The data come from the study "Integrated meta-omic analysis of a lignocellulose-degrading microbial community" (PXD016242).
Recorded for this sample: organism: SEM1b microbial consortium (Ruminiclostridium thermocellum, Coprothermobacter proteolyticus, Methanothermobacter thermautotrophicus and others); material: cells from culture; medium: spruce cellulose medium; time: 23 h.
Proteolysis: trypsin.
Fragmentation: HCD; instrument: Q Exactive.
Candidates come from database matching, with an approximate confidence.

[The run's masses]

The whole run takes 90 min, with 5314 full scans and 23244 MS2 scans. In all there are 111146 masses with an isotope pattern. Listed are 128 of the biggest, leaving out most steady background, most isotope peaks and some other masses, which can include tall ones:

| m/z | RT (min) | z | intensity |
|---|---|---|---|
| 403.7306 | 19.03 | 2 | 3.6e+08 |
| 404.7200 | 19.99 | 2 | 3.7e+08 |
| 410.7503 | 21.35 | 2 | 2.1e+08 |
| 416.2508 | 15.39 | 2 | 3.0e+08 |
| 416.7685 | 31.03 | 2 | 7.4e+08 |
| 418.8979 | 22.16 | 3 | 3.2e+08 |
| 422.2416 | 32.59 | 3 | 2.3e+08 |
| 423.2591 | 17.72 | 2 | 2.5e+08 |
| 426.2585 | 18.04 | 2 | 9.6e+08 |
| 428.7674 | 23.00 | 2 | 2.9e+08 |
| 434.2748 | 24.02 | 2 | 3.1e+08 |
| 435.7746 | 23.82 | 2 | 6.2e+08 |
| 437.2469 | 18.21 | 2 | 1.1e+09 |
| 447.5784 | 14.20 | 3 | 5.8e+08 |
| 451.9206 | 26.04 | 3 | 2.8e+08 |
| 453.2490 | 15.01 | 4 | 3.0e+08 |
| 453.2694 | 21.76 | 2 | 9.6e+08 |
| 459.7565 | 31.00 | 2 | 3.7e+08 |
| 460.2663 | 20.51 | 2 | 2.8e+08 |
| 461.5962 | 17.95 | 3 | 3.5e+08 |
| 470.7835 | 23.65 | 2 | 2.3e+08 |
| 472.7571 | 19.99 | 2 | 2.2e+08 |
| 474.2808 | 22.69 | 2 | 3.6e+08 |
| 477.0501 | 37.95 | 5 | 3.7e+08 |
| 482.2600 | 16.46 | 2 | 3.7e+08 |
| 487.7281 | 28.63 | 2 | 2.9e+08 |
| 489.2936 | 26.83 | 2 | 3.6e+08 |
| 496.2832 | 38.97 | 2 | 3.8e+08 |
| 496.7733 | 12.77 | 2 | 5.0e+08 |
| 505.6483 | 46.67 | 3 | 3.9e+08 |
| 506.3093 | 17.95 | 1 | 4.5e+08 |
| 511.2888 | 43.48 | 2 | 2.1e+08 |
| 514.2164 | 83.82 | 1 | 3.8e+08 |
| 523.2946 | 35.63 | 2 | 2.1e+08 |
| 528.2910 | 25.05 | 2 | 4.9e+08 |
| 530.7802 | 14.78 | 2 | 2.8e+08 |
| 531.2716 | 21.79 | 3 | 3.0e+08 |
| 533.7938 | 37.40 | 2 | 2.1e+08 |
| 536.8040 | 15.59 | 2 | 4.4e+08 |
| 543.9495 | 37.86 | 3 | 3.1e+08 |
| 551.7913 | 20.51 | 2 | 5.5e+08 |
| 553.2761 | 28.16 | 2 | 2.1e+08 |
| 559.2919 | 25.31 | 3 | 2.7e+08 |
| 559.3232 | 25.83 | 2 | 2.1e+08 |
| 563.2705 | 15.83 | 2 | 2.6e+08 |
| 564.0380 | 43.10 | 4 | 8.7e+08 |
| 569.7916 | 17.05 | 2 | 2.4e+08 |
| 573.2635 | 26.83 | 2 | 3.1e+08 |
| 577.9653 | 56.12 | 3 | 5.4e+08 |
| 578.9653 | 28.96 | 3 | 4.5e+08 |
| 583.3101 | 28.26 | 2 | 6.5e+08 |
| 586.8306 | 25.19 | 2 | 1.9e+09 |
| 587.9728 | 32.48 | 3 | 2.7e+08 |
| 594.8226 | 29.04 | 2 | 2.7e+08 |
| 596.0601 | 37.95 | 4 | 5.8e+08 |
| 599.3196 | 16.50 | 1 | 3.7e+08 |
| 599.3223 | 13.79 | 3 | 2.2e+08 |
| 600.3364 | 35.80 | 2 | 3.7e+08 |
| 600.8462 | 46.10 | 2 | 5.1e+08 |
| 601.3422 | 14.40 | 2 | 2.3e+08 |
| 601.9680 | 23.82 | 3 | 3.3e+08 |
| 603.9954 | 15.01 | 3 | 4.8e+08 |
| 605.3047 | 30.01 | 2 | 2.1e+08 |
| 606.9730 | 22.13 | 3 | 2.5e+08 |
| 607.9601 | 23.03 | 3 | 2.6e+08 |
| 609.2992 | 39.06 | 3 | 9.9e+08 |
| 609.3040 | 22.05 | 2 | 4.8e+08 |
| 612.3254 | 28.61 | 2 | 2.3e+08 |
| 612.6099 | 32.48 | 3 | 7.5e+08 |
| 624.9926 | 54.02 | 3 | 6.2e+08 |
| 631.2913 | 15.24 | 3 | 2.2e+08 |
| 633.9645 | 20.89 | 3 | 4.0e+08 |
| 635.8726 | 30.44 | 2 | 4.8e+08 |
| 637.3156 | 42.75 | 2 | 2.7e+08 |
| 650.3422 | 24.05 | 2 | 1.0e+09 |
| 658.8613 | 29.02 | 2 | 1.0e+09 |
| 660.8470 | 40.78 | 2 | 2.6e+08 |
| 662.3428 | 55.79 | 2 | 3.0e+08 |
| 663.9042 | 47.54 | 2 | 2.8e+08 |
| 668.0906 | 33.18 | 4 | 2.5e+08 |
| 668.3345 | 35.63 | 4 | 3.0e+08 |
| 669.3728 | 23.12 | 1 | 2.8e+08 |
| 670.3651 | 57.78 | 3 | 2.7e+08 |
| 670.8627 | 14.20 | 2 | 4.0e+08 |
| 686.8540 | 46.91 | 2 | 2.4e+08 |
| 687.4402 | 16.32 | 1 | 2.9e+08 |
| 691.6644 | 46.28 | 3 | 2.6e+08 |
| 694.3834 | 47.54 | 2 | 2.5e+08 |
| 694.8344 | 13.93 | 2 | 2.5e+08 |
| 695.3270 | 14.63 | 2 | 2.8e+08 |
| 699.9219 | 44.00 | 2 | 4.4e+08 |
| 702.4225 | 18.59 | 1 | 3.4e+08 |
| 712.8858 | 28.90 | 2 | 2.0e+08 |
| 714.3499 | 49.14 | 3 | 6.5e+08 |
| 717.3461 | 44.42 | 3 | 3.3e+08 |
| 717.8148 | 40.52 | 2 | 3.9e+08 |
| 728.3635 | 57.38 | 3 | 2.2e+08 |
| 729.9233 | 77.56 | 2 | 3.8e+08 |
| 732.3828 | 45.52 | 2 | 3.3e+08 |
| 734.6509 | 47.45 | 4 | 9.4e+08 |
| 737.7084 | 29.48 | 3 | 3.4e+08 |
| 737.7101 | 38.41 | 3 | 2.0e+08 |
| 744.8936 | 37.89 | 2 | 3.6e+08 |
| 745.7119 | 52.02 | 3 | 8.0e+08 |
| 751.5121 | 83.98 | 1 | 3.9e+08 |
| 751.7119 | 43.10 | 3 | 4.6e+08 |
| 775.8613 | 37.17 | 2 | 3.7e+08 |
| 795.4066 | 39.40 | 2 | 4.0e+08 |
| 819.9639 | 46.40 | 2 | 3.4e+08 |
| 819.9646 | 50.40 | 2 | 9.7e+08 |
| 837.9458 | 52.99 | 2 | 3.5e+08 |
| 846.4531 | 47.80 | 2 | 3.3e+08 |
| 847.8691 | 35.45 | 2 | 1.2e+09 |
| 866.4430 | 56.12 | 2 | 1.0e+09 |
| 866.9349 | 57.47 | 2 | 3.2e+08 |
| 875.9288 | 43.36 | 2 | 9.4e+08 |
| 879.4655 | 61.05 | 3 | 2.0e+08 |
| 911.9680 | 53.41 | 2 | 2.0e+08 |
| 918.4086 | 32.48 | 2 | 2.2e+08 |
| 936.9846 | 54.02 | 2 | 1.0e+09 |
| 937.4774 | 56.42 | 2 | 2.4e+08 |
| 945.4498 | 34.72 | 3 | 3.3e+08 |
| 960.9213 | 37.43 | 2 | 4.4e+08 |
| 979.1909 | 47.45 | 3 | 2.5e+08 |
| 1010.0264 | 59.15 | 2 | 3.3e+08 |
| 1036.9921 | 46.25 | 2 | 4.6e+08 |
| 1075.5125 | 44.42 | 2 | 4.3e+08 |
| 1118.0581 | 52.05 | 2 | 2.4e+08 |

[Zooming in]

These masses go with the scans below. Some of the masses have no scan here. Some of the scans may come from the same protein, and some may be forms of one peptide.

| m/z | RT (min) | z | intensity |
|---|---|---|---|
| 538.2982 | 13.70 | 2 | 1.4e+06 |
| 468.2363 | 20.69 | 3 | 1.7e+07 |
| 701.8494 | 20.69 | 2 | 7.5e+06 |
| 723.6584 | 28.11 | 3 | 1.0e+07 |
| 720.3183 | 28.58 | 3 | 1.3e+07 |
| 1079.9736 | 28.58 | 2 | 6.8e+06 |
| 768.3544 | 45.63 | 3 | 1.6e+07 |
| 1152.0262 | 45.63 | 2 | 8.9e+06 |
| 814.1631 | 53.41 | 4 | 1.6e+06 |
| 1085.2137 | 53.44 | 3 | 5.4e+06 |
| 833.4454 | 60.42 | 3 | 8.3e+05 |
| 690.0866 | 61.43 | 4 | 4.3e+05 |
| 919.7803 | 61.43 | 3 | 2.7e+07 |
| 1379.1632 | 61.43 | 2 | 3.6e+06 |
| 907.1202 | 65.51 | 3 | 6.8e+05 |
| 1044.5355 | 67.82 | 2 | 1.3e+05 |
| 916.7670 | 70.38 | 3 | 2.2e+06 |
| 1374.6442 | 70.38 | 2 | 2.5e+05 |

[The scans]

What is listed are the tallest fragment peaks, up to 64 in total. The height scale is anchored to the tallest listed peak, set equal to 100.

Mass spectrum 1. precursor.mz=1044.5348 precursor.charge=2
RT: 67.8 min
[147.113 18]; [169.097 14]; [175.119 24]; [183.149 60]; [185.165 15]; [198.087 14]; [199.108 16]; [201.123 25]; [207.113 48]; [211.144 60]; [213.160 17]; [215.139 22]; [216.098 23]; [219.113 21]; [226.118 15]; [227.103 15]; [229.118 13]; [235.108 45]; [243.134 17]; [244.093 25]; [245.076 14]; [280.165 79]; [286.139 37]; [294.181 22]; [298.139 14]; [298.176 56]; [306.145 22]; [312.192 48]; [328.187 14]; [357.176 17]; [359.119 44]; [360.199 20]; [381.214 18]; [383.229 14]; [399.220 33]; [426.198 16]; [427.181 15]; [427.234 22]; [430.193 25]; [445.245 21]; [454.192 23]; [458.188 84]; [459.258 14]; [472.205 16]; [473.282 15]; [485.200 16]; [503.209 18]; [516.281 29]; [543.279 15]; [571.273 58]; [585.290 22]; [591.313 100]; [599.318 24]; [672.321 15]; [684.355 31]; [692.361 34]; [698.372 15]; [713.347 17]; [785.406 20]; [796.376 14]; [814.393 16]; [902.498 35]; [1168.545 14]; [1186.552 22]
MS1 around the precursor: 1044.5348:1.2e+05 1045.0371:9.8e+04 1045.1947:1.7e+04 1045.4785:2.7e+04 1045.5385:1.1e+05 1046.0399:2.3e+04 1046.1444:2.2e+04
Putative peptide: GDADVIITGGSEAPITPLSFAG
Confidence: high, 90%
Peak labels: 591.313: y6; 458.188: b5; 280.165: int(PLS-H2O); 571.273: b6; 298.176: int(PLS); 312.192: int(PIT); 359.119: b4; 286.139: int(ADV); 902.498: y9; 692.361: y7; 684.355: b7; 516.281: int(PLSFA); 244.093: b3; 430.193: a5; 216.098: a3; 306.145: int(SFA); 1186.552: b13; 294.181: int(PIT-H2O); 445.245: int(PLSF); 785.406: b8; 543.279: a6; 298.139: int(EAP); 383.229: int(APIT); 1168.545: b13-H2O; 328.187: int(DVI)

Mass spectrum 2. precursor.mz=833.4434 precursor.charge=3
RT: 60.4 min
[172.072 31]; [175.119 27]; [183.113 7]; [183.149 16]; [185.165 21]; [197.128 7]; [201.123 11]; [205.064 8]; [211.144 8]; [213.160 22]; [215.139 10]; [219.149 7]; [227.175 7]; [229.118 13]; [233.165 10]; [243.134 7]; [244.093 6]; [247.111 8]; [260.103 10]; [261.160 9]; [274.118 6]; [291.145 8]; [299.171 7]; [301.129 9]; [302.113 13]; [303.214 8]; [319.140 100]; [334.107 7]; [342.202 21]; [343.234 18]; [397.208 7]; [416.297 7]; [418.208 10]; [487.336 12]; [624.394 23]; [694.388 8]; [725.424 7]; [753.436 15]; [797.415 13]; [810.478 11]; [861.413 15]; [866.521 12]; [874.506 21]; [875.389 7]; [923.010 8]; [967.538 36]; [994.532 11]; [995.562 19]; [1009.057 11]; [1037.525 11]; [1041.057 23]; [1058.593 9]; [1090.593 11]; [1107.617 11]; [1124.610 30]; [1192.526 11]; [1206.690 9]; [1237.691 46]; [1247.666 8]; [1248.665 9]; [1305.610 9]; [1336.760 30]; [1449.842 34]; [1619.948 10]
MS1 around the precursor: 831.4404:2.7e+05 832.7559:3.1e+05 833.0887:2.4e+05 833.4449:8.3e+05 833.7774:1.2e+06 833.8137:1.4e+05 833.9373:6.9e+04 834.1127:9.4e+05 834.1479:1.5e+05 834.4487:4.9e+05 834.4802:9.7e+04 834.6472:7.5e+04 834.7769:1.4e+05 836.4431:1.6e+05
Putative peptide: NGFVMGEGAAILVLEELEHALKR at M+2
Confidence: high, 90%
Peak labels: 319.140: b3; 1237.691: y10; 1449.842: y12; 172.072: b2; 1336.760: y11; 1124.610: y9; 175.119: y1; 624.394: y5; 213.160: int(LV); 342.202: int(VLE); 185.165: int(LV-CO); 995.562: y8; 753.436: y6; 302.113: b3-NH3; 866.521: y7; 487.336: y4; 215.139: int(LE-CO); 418.208: b4; 1248.665: p++; 301.129: b3-H2O; 291.145: a3; 303.214: y2; 243.134: int(LE); 725.424: y12++; 416.297: y3; 227.175: int(IL); 244.093: int(GEG)

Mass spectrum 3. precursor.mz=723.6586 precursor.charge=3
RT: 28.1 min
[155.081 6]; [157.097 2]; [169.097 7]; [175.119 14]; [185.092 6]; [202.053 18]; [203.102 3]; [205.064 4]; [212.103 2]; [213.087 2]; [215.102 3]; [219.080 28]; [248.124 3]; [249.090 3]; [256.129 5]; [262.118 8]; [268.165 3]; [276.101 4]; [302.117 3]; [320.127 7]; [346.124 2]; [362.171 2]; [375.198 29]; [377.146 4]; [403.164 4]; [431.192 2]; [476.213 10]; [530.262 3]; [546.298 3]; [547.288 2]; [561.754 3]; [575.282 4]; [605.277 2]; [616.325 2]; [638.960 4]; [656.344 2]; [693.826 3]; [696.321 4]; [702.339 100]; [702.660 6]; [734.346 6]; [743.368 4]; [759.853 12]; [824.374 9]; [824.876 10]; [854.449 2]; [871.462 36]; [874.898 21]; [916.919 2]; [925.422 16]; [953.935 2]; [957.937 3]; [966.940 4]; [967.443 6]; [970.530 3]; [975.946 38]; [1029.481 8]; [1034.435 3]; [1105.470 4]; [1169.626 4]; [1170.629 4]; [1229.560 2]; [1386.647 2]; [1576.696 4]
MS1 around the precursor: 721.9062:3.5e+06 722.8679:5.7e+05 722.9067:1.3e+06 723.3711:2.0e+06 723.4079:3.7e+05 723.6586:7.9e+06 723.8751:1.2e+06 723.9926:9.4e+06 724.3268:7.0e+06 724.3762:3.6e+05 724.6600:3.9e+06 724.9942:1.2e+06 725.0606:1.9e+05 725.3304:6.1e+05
Putative peptide: unassigned

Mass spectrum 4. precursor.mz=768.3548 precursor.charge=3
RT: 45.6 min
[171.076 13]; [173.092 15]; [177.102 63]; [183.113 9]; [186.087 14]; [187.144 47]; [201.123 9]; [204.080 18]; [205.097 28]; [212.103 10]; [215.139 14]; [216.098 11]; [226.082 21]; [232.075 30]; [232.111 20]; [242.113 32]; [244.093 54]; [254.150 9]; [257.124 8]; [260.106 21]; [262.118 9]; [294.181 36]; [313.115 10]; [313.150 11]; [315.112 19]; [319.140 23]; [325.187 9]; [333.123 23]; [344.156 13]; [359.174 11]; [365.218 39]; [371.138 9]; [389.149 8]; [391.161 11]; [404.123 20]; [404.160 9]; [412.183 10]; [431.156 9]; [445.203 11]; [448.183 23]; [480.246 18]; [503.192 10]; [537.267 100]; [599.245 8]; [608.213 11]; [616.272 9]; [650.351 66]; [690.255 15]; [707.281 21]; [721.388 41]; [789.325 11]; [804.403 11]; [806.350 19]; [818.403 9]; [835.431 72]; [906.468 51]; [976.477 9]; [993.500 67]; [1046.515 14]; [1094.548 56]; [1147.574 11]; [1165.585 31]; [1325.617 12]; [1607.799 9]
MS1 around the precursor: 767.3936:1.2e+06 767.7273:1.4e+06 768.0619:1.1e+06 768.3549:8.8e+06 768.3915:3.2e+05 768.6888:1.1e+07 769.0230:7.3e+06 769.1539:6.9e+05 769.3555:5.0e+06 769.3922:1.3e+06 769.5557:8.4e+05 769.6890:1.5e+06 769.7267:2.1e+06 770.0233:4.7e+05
Putative peptide: GFNEC[Carbamidomethyl]VVTAC[Carbamidomethyl]ATSANAIGDAFK
Confidence: very high, 99%
Peak labels: 537.267: y5; 835.431: y8; 993.500: y10; 650.351: y6; 177.102: a2; 1094.548: y11; 244.093: int(NE); 906.468: y9; 721.388: y7; 365.218: y3; 294.181: y2; 1165.585: y12; 232.075: int(AC[Carbamidomethyl]); 205.097: b2; 319.140: b3; 448.183: b4; 333.123: int(TAC[Carbamidomethyl]); 707.281: b6; 226.082: int(NE-H2O); 260.106: int(C[Carbamidomethyl]V); 232.111: y4-NH3++; 404.123: int(NEC[Carbamidomethyl]); 315.112: int(TAC[Carbamidomethyl]-H2O); 806.350: b7; 204.080: int(AC[Carbamidomethyl]-CO); 480.246: y4; 173.092: int(TA); 690.255: b6-NH3; 186.087: int(AN); 344.156: int(SANA); 1325.617: y13; 789.325: b7-NH3; 216.098: int(NE-CO); 608.213: b5; 1147.574: y12-H2O; 359.174: int(C[Carbamidomethyl]VV); 391.161: int(FNE); 503.192: int(NEC[Carbamidomethyl]V); 201.123: int(VT); 262.118: int(FN); 404.160: int(TAC[Carbamidomethyl]A); 431.156: b4-NH3; 976.477: y10-NH3; 183.113: y3++; 818.403: y8-NH3; 371.138: int(EC[Carbamidomethyl]V-H2O); 257.124: int(ANA); 389.149: int(EC[Carbamidomethyl]V)

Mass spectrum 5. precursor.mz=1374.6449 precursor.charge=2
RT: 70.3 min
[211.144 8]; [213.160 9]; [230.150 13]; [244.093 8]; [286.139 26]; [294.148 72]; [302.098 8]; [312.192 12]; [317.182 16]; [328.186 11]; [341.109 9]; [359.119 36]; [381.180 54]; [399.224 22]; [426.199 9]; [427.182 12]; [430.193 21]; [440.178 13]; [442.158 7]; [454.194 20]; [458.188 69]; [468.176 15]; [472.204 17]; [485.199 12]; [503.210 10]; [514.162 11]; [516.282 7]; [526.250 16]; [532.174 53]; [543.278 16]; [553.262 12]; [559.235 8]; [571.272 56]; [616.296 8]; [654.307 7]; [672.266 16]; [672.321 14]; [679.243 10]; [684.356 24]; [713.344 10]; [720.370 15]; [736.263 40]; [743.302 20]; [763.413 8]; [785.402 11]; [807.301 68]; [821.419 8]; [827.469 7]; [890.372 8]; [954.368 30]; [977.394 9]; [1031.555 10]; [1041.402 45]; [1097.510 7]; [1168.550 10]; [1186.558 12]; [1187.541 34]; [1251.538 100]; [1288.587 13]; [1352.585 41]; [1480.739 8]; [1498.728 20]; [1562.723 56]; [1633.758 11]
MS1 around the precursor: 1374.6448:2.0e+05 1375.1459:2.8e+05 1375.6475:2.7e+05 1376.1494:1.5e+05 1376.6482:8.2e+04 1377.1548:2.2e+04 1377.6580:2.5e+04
Compared with scan 1, the neutral mass is about 660.22 Da heavier. The peaks in common include scan 1's b3, b4, b5, b6, b7, b8 and b13. Shifted by that mass: that scan's y6 to 1251.538 (y11 here), y7 to 1352.585 (y12 here), y9 to 1562.723 (y14 here).
Putative peptide: GDADVIITGGSEAPITPLSFAGFC[Trioxidation]SM[Oxidation]K
Confidence: high, 90%
Peak labels: 1251.538: y11; 294.148: y2; 458.188: b5; 807.301: y7; 571.272: b6; 1562.723: y14; 381.180: y3; 532.174: y4; 1041.402: y9; 1352.585: y12; 736.263: y6; 359.119: b4; 1187.541: y11-CH4SO; 954.368: y8; 286.139: int(ADV); 684.356: b7; 399.224: int(ADVI); 430.193: a5; 1498.728: y14-CH4SO; 743.302: y7-CH4SO; 317.182: y3-CH4SO; 672.266: y6-CH4SO; 543.278: a6; 468.176: y4-CH4SO; 1288.587: y12-CH4SO; 230.150: y2-CH4SO; 440.178: b5-H2O; 312.192: int(PIT); 553.262: b6-H2O; 1186.558: b13; 328.186: int(DVI); 1633.758: y15; 514.162: y4-H2O; 785.402: b8; 679.243: y5; 1168.550: b13-H2O; 213.160: int(VI); 341.109: b4-H2O; 302.098: int(DAD); 890.372: y8-CH4SO; 244.093: b3; 211.144: int(PI); 516.282: int(PLSFA); 1097.510: b12-H2O

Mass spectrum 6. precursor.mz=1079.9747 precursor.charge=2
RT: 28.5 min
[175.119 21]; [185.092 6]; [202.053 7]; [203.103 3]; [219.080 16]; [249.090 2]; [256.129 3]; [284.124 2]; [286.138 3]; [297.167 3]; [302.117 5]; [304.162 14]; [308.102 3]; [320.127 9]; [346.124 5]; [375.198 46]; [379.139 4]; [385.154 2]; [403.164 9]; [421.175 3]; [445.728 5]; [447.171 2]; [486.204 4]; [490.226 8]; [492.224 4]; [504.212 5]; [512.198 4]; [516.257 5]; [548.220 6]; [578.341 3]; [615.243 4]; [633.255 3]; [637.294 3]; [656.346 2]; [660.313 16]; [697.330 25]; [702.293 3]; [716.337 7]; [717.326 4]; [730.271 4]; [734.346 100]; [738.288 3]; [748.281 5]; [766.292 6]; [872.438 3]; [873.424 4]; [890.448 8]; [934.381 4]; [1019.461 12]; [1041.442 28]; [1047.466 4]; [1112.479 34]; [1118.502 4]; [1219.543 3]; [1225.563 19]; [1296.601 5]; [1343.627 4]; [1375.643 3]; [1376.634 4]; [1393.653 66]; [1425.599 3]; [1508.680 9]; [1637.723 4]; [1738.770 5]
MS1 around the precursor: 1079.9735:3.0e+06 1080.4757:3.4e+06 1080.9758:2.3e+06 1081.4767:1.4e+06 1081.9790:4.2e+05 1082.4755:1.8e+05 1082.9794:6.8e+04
Putative peptide: AM[Oxidation]TTTEDPALAC[Trioxidation]RPFDAER
Confidence: high, 90%
Peak labels: 734.346: y6; 1393.653: y12; 375.198: y3; 1112.479: y9; 1041.442: y8; 697.330: y12++; 175.119: y1; 1225.563: y10; 219.080: b2; 660.313: int(PALAC[Trioxidation]R); 304.162: y2; 320.127: b3; 1508.680: y13; 403.164: b4-H2O; 890.448: y7; 490.226: y4; 716.337: y6-H2O; 185.092: int(TT-H2O); 766.292: b7; 1296.601: y11; 516.257: int(RPFD); 504.212: b5-H2O; 1738.770: y15; 302.117: b3-H2O; 748.281: b7-H2O; 346.124: int(TED); 1376.634: y12-NH3; 873.424: y7-NH3; 379.139: int(AC[Trioxidation]R); 1047.466: b10; 1637.723: y14; 492.224: int(LAC[Trioxidation]R); 934.381: b9; 717.326: y6-NH3; 1118.502: b11; 308.102: int(C[Trioxidation]R); 633.255: b6-H2O; 256.129: b3-CH4SO; 637.294: y5; 702.293: b7-CH4SO; 1425.599: b13; 421.175: b4; 1375.643: y12-H2O; 872.438: y7-H2O; 203.103: int(TT); 249.090: int(M[Oxidation]T); 284.124: int(DPA); 447.171: int(TTED)

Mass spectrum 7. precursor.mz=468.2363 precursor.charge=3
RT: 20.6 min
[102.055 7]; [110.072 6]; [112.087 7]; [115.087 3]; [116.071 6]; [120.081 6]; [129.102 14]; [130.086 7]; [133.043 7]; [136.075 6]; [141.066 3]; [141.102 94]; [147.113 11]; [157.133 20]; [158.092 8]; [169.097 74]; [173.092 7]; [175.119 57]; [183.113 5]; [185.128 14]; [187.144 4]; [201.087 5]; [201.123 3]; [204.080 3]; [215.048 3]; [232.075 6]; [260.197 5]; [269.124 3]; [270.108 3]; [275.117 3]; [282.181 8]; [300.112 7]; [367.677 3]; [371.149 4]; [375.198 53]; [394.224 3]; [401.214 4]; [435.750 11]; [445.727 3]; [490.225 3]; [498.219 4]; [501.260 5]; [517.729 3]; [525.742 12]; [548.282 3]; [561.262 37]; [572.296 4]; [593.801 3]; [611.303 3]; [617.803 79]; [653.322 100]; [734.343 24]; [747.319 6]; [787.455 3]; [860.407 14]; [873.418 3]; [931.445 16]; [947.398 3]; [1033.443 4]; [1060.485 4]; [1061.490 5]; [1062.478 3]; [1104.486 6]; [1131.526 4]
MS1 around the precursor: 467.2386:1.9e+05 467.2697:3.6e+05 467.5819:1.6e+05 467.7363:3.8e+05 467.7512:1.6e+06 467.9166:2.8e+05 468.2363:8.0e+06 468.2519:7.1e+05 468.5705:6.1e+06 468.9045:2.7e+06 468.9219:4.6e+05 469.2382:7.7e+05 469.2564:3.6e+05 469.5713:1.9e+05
Compared with scan 6, this peptide measures about 756.25 Da lighter. The peaks in common include scan 6's y1, y3, y4 and y6.
Putative peptide: PALAC[Carbamidomethyl]RPFDAER
Confidence: very high, 99%
Peak labels: 653.322: y11++; 141.102: a2; 617.803: y10++; 169.097: b2; 175.119: y1; 375.198: y3; 561.262: y9++; 734.343: y6; 157.133: int(AL-CO); 185.128: int(AL); 525.742: y8++; 282.181: b3; 158.092: y1-NH3; 173.092: int(AE-CO); 102.055: imm. E; 112.087: imm. R-NH3; 133.043: imm. C(cam); 1104.486: y9-NH3; 232.075: int(AC[Carbamidomethyl]); 120.081: imm. F; 201.087: int(AE); 501.260: int(LAC[Carbamidomethyl]R); 1033.443: y8-NH3; 873.418: y7-NH3; 490.225: y4; 367.677: y6++; 445.727: y7++; 204.080: int(AC[Carbamidomethyl]-CO)

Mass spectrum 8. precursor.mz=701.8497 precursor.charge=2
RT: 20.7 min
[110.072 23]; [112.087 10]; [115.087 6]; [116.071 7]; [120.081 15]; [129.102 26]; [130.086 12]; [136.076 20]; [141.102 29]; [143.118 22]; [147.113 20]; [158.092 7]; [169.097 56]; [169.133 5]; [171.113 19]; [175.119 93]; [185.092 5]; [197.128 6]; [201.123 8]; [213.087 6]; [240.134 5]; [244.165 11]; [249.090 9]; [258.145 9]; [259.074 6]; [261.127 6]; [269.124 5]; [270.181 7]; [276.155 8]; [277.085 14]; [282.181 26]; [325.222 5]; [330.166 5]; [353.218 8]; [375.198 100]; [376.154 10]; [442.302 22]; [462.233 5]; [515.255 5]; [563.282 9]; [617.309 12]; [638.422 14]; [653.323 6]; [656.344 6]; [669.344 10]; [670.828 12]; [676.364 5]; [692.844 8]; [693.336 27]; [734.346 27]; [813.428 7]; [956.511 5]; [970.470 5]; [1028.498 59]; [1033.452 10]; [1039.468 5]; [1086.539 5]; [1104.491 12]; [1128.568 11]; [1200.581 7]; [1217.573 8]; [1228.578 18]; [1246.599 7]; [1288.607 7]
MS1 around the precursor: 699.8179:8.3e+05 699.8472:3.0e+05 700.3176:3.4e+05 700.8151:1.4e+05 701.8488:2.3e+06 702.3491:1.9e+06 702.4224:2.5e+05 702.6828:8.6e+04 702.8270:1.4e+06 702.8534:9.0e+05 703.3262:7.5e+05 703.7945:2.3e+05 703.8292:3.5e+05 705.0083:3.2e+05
Same neutral mass as scan 7, at another charge and at about the same time. The peaks in common include that scan's b2, b3, y1, y3, y6 and y11++.
Putative peptide: PALAC[Carbamidomethyl]RPFDAER
Confidence: very high, 99%
Peak labels: 375.198: y3; 175.119: y1; 1028.498: b9; 169.097: b2; 141.102: a2; 734.346: y6; 693.336: p-NH3++; 282.181: b3; 1228.578: b11; 120.081: imm. F; 1104.491: y9-NH3; 1033.452: y8-NH3; 112.087: imm. R-NH3; 669.344: b6; 353.218: b4; 1217.573: y10-NH3; 692.844: p-H2O++; 158.092: y1-NH3; 1200.581: a11; 1288.607: y11-NH3; 653.323: y11++; 325.222: a4

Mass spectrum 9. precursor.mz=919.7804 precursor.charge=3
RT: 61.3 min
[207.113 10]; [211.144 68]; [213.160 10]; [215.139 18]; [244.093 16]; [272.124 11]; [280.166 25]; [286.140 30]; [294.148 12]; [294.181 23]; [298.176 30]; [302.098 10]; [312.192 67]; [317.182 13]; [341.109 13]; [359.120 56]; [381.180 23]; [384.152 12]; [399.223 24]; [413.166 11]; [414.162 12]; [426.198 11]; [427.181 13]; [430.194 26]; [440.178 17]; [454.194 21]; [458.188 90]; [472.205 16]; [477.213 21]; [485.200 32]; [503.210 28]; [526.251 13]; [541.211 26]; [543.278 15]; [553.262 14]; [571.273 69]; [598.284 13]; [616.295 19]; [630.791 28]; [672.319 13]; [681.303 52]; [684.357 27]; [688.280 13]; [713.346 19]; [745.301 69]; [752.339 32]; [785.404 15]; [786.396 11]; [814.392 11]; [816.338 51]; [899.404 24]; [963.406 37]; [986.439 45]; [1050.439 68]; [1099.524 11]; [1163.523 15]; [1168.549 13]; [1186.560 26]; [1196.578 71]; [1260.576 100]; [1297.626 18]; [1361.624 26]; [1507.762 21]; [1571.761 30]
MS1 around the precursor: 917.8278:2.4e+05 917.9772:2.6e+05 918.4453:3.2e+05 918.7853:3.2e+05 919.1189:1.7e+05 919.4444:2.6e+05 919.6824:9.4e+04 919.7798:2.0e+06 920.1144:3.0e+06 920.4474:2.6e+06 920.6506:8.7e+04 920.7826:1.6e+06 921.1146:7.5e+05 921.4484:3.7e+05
Against scan 5, this peptide measures about 9.04 Da heavier. Shared peaks include that scan's b4, b5, b6, b7, b8, b13, y2 and y3. Moved by the same mass: that scan's y4 to 541.211, y5 to 688.280, y6 to 745.301, y7 to 816.338, y8 to 963.406.
Putative peptide: GDADVIITGGSEAPITPLSFAGFC[Carbamidomethyl]SM[Oxidation]K
Confidence: very high, 99%
Peak labels: 1260.576: y11; 458.188: b5; 1196.578: y11-CH4SO; 745.301: y6; 571.273: b6; 1050.439: y9; 211.144: int(PI); 312.192: int(PIT); 359.120: b4; 681.303: y6-CH4SO; 816.338: y7; 986.439: y9-CH4SO; 963.406: y8; 752.339: y7-CH4SO; 1571.761: y14; 286.140: int(ADV); 298.176: int(PLS); 630.791: y11++; 684.357: b7; 430.194: a5; 541.211: y4; 1361.624: y12; 1186.560: b13; 280.166: int(PLS-H2O); 899.404: y8-CH4SO; 399.223: int(ADVI); 381.180: y3; 294.181: int(PIT-H2O); 477.213: y4-CH4SO; 1507.762: y14-CH4SO; 1297.626: y12-CH4SO; 215.139: int(IT); 440.178: b5-H2O; 244.093: b3; 785.404: b8; 543.278: a6; 1163.523: y10; 553.262: b6-H2O; 688.280: y5; 317.182: y3-CH4SO; 341.109: b4-H2O; 1168.549: b13-H2O; 294.148: y2; 1099.524: y10-CH4SO; 302.098: int(DAD); 213.160: int(VI)

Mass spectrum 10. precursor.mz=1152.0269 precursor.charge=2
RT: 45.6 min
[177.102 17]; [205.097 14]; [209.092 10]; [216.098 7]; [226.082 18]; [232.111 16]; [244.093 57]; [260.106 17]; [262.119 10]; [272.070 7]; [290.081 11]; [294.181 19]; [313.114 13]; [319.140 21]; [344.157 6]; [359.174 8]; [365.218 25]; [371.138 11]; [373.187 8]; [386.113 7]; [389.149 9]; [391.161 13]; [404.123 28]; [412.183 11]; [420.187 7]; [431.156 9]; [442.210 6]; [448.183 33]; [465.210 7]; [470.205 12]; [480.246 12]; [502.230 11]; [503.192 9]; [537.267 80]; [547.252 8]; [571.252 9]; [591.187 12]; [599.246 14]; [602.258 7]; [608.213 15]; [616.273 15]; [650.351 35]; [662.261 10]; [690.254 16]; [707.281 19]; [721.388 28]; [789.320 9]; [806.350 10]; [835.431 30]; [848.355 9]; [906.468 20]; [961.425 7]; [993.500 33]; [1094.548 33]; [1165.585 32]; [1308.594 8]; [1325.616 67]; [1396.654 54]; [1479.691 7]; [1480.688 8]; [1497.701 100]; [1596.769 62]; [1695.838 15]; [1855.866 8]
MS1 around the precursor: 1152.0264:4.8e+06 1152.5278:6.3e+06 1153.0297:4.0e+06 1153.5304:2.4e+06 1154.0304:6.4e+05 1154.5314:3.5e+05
The same neutral mass as scan 4, at another charge and at about the same time. Recurring here: scan 4's y6, y7, y8, y9, y10, y11, y12 and y13.
Putative peptide: GFNEC[Carbamidomethyl]VVTAC[Carbamidomethyl]ATSANAIGDAFK
Confidence: very high, 99%
Peak labels: 1497.701: y15; 537.267: y5; 1325.616: y13; 1596.769: y16; 244.093: int(NE); 1396.654: y14; 650.351: y6; 993.500: y10; 1094.548: y11; 448.183: b4; 1165.585: y12; 835.431: y8; 404.123: int(NEC[Carbamidomethyl]); 721.388: y7; 365.218: y3; 319.140: b3; 906.468: y9; 707.281: b6; 294.181: y2; 226.082: int(NE-H2O); 177.102: a2; 260.106: int(C[Carbamidomethyl]V); 690.254: b6-NH3; 232.111: int(C[Carbamidomethyl]V-CO); 1695.838: y17; 608.213: b5; 205.097: b2; 391.161: int(FNE); 591.187: b5-NH3; 480.246: y4; 290.081: int(EC[Carbamidomethyl]); 371.138: int(EC[Carbamidomethyl]V-H2O); 806.350: b7; 262.119: int(FN); 389.149: int(EC[Carbamidomethyl]V); 503.192: int(NEC[Carbamidomethyl]V); 431.156: b4-NH3; 789.320: b7-NH3; 1480.688: y15-H2O M+1; 359.174: int(C[Carbamidomethyl]VV); 1855.866: y18; 1308.594: y13-NH3; 420.187: a4; 386.113: int(NEC[Carbamidomethyl]-H2O); 1479.691: y15-H2O; 272.070: int(EC[Carbamidomethyl]-H2O); 216.098: int(NE-CO); 344.157: int(SANA)

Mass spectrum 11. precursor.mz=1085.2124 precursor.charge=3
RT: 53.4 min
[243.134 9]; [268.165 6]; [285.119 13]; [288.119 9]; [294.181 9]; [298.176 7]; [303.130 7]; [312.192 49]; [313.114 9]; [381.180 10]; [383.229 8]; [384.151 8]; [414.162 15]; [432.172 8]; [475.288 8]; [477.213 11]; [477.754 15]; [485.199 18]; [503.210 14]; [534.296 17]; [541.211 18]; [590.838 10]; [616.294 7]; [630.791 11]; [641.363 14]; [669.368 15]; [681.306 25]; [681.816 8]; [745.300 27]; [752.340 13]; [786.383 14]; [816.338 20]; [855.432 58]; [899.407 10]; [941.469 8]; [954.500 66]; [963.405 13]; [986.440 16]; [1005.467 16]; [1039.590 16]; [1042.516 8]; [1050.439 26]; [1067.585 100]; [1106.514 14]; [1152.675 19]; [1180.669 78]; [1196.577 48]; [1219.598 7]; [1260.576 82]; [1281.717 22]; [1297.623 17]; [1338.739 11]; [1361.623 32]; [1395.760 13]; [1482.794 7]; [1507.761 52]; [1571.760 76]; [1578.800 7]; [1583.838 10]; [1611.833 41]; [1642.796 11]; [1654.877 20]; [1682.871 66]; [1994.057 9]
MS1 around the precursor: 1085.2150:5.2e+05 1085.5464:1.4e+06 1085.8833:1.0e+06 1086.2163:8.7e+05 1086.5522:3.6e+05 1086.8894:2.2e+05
Compared with scan 9, the neutral mass is about 496.30 Da heavier. Recurring here: that scan's y6, y7, y8, y9, y11, y11++, y12 and y14. Moved by the same mass: scan 9's b4 to 855.432 (b8 here), b5 to 954.500 (b9 here), b6 to 1067.585 (b10 here), b7 to 1180.669 (b11 here), b8 to 1281.717 (b12 here).
Putative peptide: VIQRGDADVIITGGSEAPITPLSFAGFC[Carbamidomethyl]SM[Oxidation]K
Confidence: very high, 99%
Peak labels: 1067.585: b10; 1260.576: y11; 1180.669: b11; 1571.760: y14; 954.500: b9; 1682.871: b17; 855.432: b8; 1507.761: y14-CH4SO; 312.192: int(PIT); 1196.577: y11-CH4SO; 1611.833: b16; 1361.623: y12; 745.300: y6; 1050.439: y9; 681.306: y6-CH4SO; 1281.717: b12; 1654.877: a17; 816.338: y7; 1152.675: a11; 541.211: y4; 1297.623: y12-CH4SO; 534.296: b10++; 1039.590: a10; 986.440: y9-CH4SO; 669.368: b6; 477.754: b9++; 786.383: y14++; 641.363: b12++; 752.340: y7-CH4SO; 963.405: y8; 1395.760: b14; 1642.796: y15; 477.213: y4-CH4SO; 1338.739: b13; 630.791: y11++; 381.180: y3; 1583.838: a16; 899.407: y8-CH4SO; 590.838: b11++; 288.119: int(SEA); 294.181: int(PIT-H2O); 1994.057: b20; 383.229: int(APIT); 1578.800: y15-CH4SO; 298.176: int(PLS); 303.130: int(TGGS); 1482.794: b15

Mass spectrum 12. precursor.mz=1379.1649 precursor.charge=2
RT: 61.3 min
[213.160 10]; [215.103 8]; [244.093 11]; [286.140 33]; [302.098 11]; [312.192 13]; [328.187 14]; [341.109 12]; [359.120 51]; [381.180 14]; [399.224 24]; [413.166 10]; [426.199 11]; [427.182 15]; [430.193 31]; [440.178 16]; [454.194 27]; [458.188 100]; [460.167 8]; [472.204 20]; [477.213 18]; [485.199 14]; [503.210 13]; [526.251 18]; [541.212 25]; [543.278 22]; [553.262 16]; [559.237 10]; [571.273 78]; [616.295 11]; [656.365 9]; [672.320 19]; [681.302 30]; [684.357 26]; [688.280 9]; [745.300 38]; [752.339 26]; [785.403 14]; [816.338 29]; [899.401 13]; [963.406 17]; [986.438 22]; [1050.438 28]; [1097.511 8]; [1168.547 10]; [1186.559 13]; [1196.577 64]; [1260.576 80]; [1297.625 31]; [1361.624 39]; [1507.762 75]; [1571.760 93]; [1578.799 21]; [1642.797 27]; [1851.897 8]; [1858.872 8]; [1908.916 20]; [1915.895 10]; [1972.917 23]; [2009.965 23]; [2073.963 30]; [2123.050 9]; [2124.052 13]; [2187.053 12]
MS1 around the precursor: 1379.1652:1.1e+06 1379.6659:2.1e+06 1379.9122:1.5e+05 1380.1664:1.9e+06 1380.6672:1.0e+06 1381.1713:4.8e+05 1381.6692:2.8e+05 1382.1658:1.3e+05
The same neutral mass as scan 9, in a different charge state and at about the same time. Recurring here: that scan's y5, y6, y7, y8, y9, y11, y12 and y14.
Putative peptide: GDADVIITGGSEAPITPLSFAGFC[Carbamidomethyl]SM[Oxidation]K
Confidence: very high, 99%
Peak labels: 458.188: b5; 1571.760: y14; 1260.576: y11; 571.273: b6; 1507.762: y14-CH4SO; 1196.577: y11-CH4SO; 359.120: b4; 1361.624: y12; 745.300: y6; 286.140: int(ADV); 1297.625: y12-CH4SO; 430.193: a5; 681.302: y6-CH4SO; 2073.963: y20; 816.338: y7; 1050.438: y9; 1642.797: y15; 752.339: y7-CH4SO; 684.357: b7; 541.212: y4; 399.224: int(ADVI); 1972.917: y19; 2009.965: y20-CH4SO; 986.438: y9-CH4SO; 543.278: a6; 1578.799: y15-CH4SO; 1908.916: y19-CH4SO; 477.213: y4-CH4SO; 963.406: y8; 440.178: b5-H2O; 553.262: b6-H2O; 328.187: int(DVI); 381.180: y3; 785.403: b8; 312.192: int(PIT); 1186.559: b13; 2124.052: y21-CH4SO M+1; 341.109: b4-H2O; 2187.053: y21; 302.098: int(DAD); 244.093: b3; 1915.895: y18; 213.160: int(VI); 1168.547: b13-H2O; 656.365: a7; 688.280: y5; 2123.050: y21-CH4SO; 215.103: int(DV); 1097.511: b12-H2O; 1858.872: y17; 1851.897: y18-CH4SO

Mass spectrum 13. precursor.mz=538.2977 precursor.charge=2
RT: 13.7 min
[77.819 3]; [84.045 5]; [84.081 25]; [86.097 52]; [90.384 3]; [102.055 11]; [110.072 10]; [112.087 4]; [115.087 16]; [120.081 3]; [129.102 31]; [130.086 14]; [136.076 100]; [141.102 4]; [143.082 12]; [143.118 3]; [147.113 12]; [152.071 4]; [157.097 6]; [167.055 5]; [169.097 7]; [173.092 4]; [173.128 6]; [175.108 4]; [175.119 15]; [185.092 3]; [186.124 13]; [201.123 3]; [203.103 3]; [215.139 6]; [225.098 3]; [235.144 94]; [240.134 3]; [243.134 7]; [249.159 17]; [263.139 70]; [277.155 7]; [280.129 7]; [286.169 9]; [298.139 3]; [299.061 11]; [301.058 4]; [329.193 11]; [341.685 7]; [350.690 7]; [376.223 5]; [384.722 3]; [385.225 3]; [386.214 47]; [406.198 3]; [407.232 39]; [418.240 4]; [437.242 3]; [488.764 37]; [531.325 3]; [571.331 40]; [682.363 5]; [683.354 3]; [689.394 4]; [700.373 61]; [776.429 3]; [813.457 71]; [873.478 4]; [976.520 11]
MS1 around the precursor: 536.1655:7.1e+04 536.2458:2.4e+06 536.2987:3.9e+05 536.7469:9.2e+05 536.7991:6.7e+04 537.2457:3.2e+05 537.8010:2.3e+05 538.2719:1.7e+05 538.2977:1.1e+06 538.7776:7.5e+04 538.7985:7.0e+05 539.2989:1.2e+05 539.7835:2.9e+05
Putative peptide: VYIEK[Carbamidomethyl]GPGR
Confidence: high, 90%
Peak labels: 136.076: imm. Y; 235.144: a2; 813.457: y7; 263.139: b2; 700.373: y6; 86.097: imm. L/I; 386.214: y4; 571.331: y5; 407.232: y7++; 488.764: y8++; 249.159: int(YI-CO); 175.119: y1; 329.193: y3; 976.520: y8; 102.055: imm. E; 286.169: y5++; 277.155: int(YI); 341.685: y6-H2O++; 243.134: int(IE); 350.690: y6++; 215.139: int(IE-CO); 84.045: imm. E-H2O; 682.363: y6-H2O; 376.223: b3; 112.087: imm. R-NH3; 406.198: int(YIE)

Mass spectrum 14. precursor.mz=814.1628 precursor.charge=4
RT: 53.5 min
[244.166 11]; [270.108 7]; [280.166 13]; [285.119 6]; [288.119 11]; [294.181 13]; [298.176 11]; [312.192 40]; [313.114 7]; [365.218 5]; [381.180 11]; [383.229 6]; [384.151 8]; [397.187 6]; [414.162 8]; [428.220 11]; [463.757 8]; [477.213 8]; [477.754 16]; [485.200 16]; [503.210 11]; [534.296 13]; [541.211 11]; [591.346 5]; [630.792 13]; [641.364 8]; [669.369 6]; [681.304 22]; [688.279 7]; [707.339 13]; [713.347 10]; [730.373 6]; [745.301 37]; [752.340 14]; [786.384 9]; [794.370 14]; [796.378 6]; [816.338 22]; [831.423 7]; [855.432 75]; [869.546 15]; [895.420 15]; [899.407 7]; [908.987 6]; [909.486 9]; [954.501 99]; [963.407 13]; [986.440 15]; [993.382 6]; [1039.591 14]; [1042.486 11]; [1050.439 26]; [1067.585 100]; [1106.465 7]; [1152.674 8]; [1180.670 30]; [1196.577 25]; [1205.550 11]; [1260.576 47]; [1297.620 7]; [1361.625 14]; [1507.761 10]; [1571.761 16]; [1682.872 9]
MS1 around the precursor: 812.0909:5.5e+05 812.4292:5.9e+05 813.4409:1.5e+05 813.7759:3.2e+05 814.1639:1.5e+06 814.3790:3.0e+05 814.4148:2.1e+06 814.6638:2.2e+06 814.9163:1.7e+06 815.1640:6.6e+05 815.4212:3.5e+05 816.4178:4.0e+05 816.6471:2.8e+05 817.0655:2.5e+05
Same neutral mass as scan 11, at another charge and at about the same time. The peaks in common include scan 11's y7, y8, y9, y11, y11++, y12, y14 and y14++.
Putative peptide: VIQRGDADVIITGGSEAPITPLSFAGFC[Carbamidomethyl]SM[Oxidation]K
Confidence: very high, 99%
Peak labels: 1067.585: b10; 954.501: b9; 855.432: b8; 1260.576: y11; 312.192: int(PIT); 745.301: y6; 1180.670: b11; 1050.439: y9; 1196.577: y11-CH4SO; 816.338: y7; 681.304: y6-CH4SO; 477.754: b9++; 1571.761: y14; 986.440: y9-CH4SO; 1039.591: a10; 1361.625: y12; 752.340: y7-CH4SO; 534.296: b10++; 294.181: int(PIT-H2O); 630.792: y11++; 280.166: int(PLS-H2O); 963.407: y8; 541.211: y4; 428.220: b8++; 381.180: y3; 288.119: int(SEA); 298.176: int(PLS); 1507.761: y14-CH4SO; 1682.872: b17; 786.384: y14++; 477.213: y4-CH4SO; 1152.674: a11; 641.364: b12++; 688.279: y5; 899.407: y8-CH4SO; 1297.620: y12-CH4SO; 270.108: int(SEA-H2O); 383.229: int(APIT); 669.369: b6

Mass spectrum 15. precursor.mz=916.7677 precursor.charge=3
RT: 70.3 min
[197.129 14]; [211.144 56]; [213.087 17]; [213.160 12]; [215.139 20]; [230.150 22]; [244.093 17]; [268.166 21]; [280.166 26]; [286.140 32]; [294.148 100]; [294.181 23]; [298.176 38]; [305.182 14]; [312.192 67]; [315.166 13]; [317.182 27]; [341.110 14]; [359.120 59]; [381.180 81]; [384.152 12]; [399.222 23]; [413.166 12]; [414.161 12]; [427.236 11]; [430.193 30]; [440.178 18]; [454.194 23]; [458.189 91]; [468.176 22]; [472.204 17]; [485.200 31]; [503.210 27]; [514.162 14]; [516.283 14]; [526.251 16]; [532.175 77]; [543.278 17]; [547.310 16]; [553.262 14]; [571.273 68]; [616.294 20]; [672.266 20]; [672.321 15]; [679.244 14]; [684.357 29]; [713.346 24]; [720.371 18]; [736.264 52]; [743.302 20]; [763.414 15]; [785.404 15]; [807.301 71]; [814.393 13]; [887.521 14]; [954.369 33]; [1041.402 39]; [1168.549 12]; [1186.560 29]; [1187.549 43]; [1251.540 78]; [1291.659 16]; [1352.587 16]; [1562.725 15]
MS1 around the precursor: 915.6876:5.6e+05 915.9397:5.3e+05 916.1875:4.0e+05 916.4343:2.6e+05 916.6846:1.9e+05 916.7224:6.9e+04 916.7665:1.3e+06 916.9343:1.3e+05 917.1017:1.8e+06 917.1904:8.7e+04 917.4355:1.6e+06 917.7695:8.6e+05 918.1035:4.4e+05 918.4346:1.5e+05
The same neutral mass as scan 5, in a different charge state and at about the same time. The peaks in common include that scan's y5, y6, y7, y8, y9, y11, y12 and y14.
Putative peptide: GDADVIITGGSEAPITPLSFAGFC[Trioxidation]SM[Oxidation]K
Confidence: high, 90%
Peak labels: 294.148: y2; 458.189: b5; 381.180: y3; 1251.540: y11; 532.175: y4; 807.301: y7; 571.273: b6; 312.192: int(PIT); 359.120: b4; 211.144: int(PI); 736.264: y6; 1187.549: y11-CH4SO; 1041.402: y9; 298.176: int(PLS); 954.369: y8; 286.140: int(ADV); 430.193: a5; 1186.560: b13; 684.357: b7; 317.182: y3-CH4SO; 280.166: int(PLS-H2O); 294.181: int(PIT-H2O); 399.222: int(ADVI); 468.176: y4-CH4SO; 230.150: y2-CH4SO; 215.139: int(IT); 743.302: y7-CH4SO; 672.266: y6-CH4SO; 440.178: b5-H2O; 543.278: a6; 244.093: b3; 1352.587: y12; 785.404: b8; 1562.725: y14; 553.262: b6-H2O; 679.244: y5; 197.129: int(IT-H2O); 516.283: int(PLSFA); 514.162: y4-H2O; 341.110: b4-H2O; 1168.549: b13-H2O; 213.160: int(VI)

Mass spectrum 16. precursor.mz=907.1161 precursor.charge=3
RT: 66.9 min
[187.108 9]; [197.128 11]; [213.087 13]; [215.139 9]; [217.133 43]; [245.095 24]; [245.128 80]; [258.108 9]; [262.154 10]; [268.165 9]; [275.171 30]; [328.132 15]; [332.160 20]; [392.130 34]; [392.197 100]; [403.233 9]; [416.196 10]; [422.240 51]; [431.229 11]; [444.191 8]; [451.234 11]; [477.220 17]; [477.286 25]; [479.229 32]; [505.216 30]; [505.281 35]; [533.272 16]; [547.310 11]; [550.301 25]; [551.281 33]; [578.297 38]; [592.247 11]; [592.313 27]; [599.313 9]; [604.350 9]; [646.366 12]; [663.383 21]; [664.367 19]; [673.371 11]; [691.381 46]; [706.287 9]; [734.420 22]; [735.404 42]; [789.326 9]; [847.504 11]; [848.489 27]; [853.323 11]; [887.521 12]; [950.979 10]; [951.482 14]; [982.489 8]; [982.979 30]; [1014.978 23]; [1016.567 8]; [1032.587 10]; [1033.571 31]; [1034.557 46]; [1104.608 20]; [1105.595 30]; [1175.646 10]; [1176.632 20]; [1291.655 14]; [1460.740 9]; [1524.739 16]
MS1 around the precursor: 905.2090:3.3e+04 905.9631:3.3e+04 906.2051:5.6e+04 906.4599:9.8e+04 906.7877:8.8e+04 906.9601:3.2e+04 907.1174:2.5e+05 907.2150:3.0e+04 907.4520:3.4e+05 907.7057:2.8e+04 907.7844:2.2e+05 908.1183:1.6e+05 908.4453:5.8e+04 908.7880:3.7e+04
Putative peptide: VSPFFIPM[Oxidation]M[Oxidation]ISNMAAGQIAMQFGAK
Confidence: very low, 35%
Other candidates: VSPFFIPMM[Oxidation]ISNM[Oxidation]AAGQIAMQFGAK (very low, 15%); VSPFFIPMMISNM[Oxidation]AAGQIAM[Oxidation]QFGAK (very low, 10%); VSPFFIPM[Oxidation]MISNM[Oxidation]AAGQIAMQFGAK (very low, 10%); other (very low, 30%)
The fragments leave the site open.
Peak labels, taking the likeliest candidate: 422.240: y4; 691.381: b6; 578.297: b5; 275.171: y3; 982.979: y19-CH4SO++; 550.301: y5; 1014.978: y19++; 663.383: a6; 533.272: y5-NH3; 1524.739: y15; 431.229: b4; 673.371: b6-H2O; 403.233: a4; 187.108: b2

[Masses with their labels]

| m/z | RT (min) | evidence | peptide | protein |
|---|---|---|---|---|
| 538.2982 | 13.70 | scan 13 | VYIEK[Carbamidomethyl]GPGR | 3-oxoacyl-[acyl-carrier-protein] synthase 2 (A3DDY7) |
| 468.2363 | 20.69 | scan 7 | PALAC[Carbamidomethyl]RPFDAER | 3-oxoacyl-[acyl-carrier-protein] synthase 2 (A3DDY7) |
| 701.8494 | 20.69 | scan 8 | PALAC[Carbamidomethyl]RPFDAER | 3-oxoacyl-[acyl-carrier-protein] synthase 2 (A3DDY7) |
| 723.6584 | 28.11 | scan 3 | unknown | - |
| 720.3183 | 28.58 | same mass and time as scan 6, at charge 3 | AM[Oxidation]TTTEDPALAC[Trioxidation]RPFDAER | 3-oxoacyl-[acyl-carrier-protein] synthase 2 (A3DDY7) |
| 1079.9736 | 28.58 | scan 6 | AM[Oxidation]TTTEDPALAC[Trioxidation]RPFDAER | 3-oxoacyl-[acyl-carrier-protein] synthase 2 (A3DDY7) |
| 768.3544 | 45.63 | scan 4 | GFNEC[Carbamidomethyl]VVTAC[Carbamidomethyl]ATSANAIGDAFK | 3-oxoacyl-[acyl-carrier-protein] synthase 2 (A3DDY7) |
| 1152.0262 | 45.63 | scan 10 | GFNEC[Carbamidomethyl]VVTAC[Carbamidomethyl]ATSANAIGDAFK | 3-oxoacyl-[acyl-carrier-protein] synthase 2 (A3DDY7) |
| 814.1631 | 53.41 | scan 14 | VIQRGDADVIITGGSEAPITPLSFAGFC[Carbamidomethyl]SM[Oxidation]K | 3-oxoacyl-[acyl-carrier-protein] synthase 2 (A3DDY7) |
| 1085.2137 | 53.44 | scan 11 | VIQRGDADVIITGGSEAPITPLSFAGFC[Carbamidomethyl]SM[Oxidation]K | 3-oxoacyl-[acyl-carrier-protein] synthase 2 (A3DDY7) |
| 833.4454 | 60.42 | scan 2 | NGFVMGEGAAILVLEELEHALKR at M+2 | 3-oxoacyl-[acyl-carrier-protein] synthase 2 (A3DDY7) |
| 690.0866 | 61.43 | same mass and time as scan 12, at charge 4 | GDADVIITGGSEAPITPLSFAGFC[Carbamidomethyl]SM[Oxidation]K | 3-oxoacyl-[acyl-carrier-protein] synthase 2 (A3DDY7) |
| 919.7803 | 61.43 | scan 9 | GDADVIITGGSEAPITPLSFAGFC[Carbamidomethyl]SM[Oxidation]K | 3-oxoacyl-[acyl-carrier-protein] synthase 2 (A3DDY7) |
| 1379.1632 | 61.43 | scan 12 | GDADVIITGGSEAPITPLSFAGFC[Carbamidomethyl]SM[Oxidation]K | 3-oxoacyl-[acyl-carrier-protein] synthase 2 (A3DDY7) |
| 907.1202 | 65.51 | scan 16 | VSPFFIPM[Oxidation]M[Oxidation]ISNMAAGQIAMQFGAK (only a guess) | 3-oxoacyl-[acyl-carrier-protein] synthase 2 (A3DDY7), if the peptide is right |
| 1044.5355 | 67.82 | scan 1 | GDADVIITGGSEAPITPLSFAG | 3-oxoacyl-[acyl-carrier-protein] synthase 2 (A3DDY7) |
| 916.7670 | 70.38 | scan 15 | GDADVIITGGSEAPITPLSFAGFC[Trioxidation]SM[Oxidation]K | 3-oxoacyl-[acyl-carrier-protein] synthase 2 (A3DDY7) |
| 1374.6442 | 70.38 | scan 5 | GDADVIITGGSEAPITPLSFAGFC[Trioxidation]SM[Oxidation]K | 3-oxoacyl-[acyl-carrier-protein] synthase 2 (A3DDY7) |

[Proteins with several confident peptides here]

- Scans 1, 2, 4, 5, 6, 7, 8, 9, 10, 11, 12, 13, 14 and 15: 8 peptides of 3-oxoacyl-[acyl-carrier-protein] synthase 2 (Cthe_0932, A3DDY7, Acetivibrio thermocellus). These scans cover residues 120-128 and 154-248 of its 411 residues. Scan 16 may belong here too.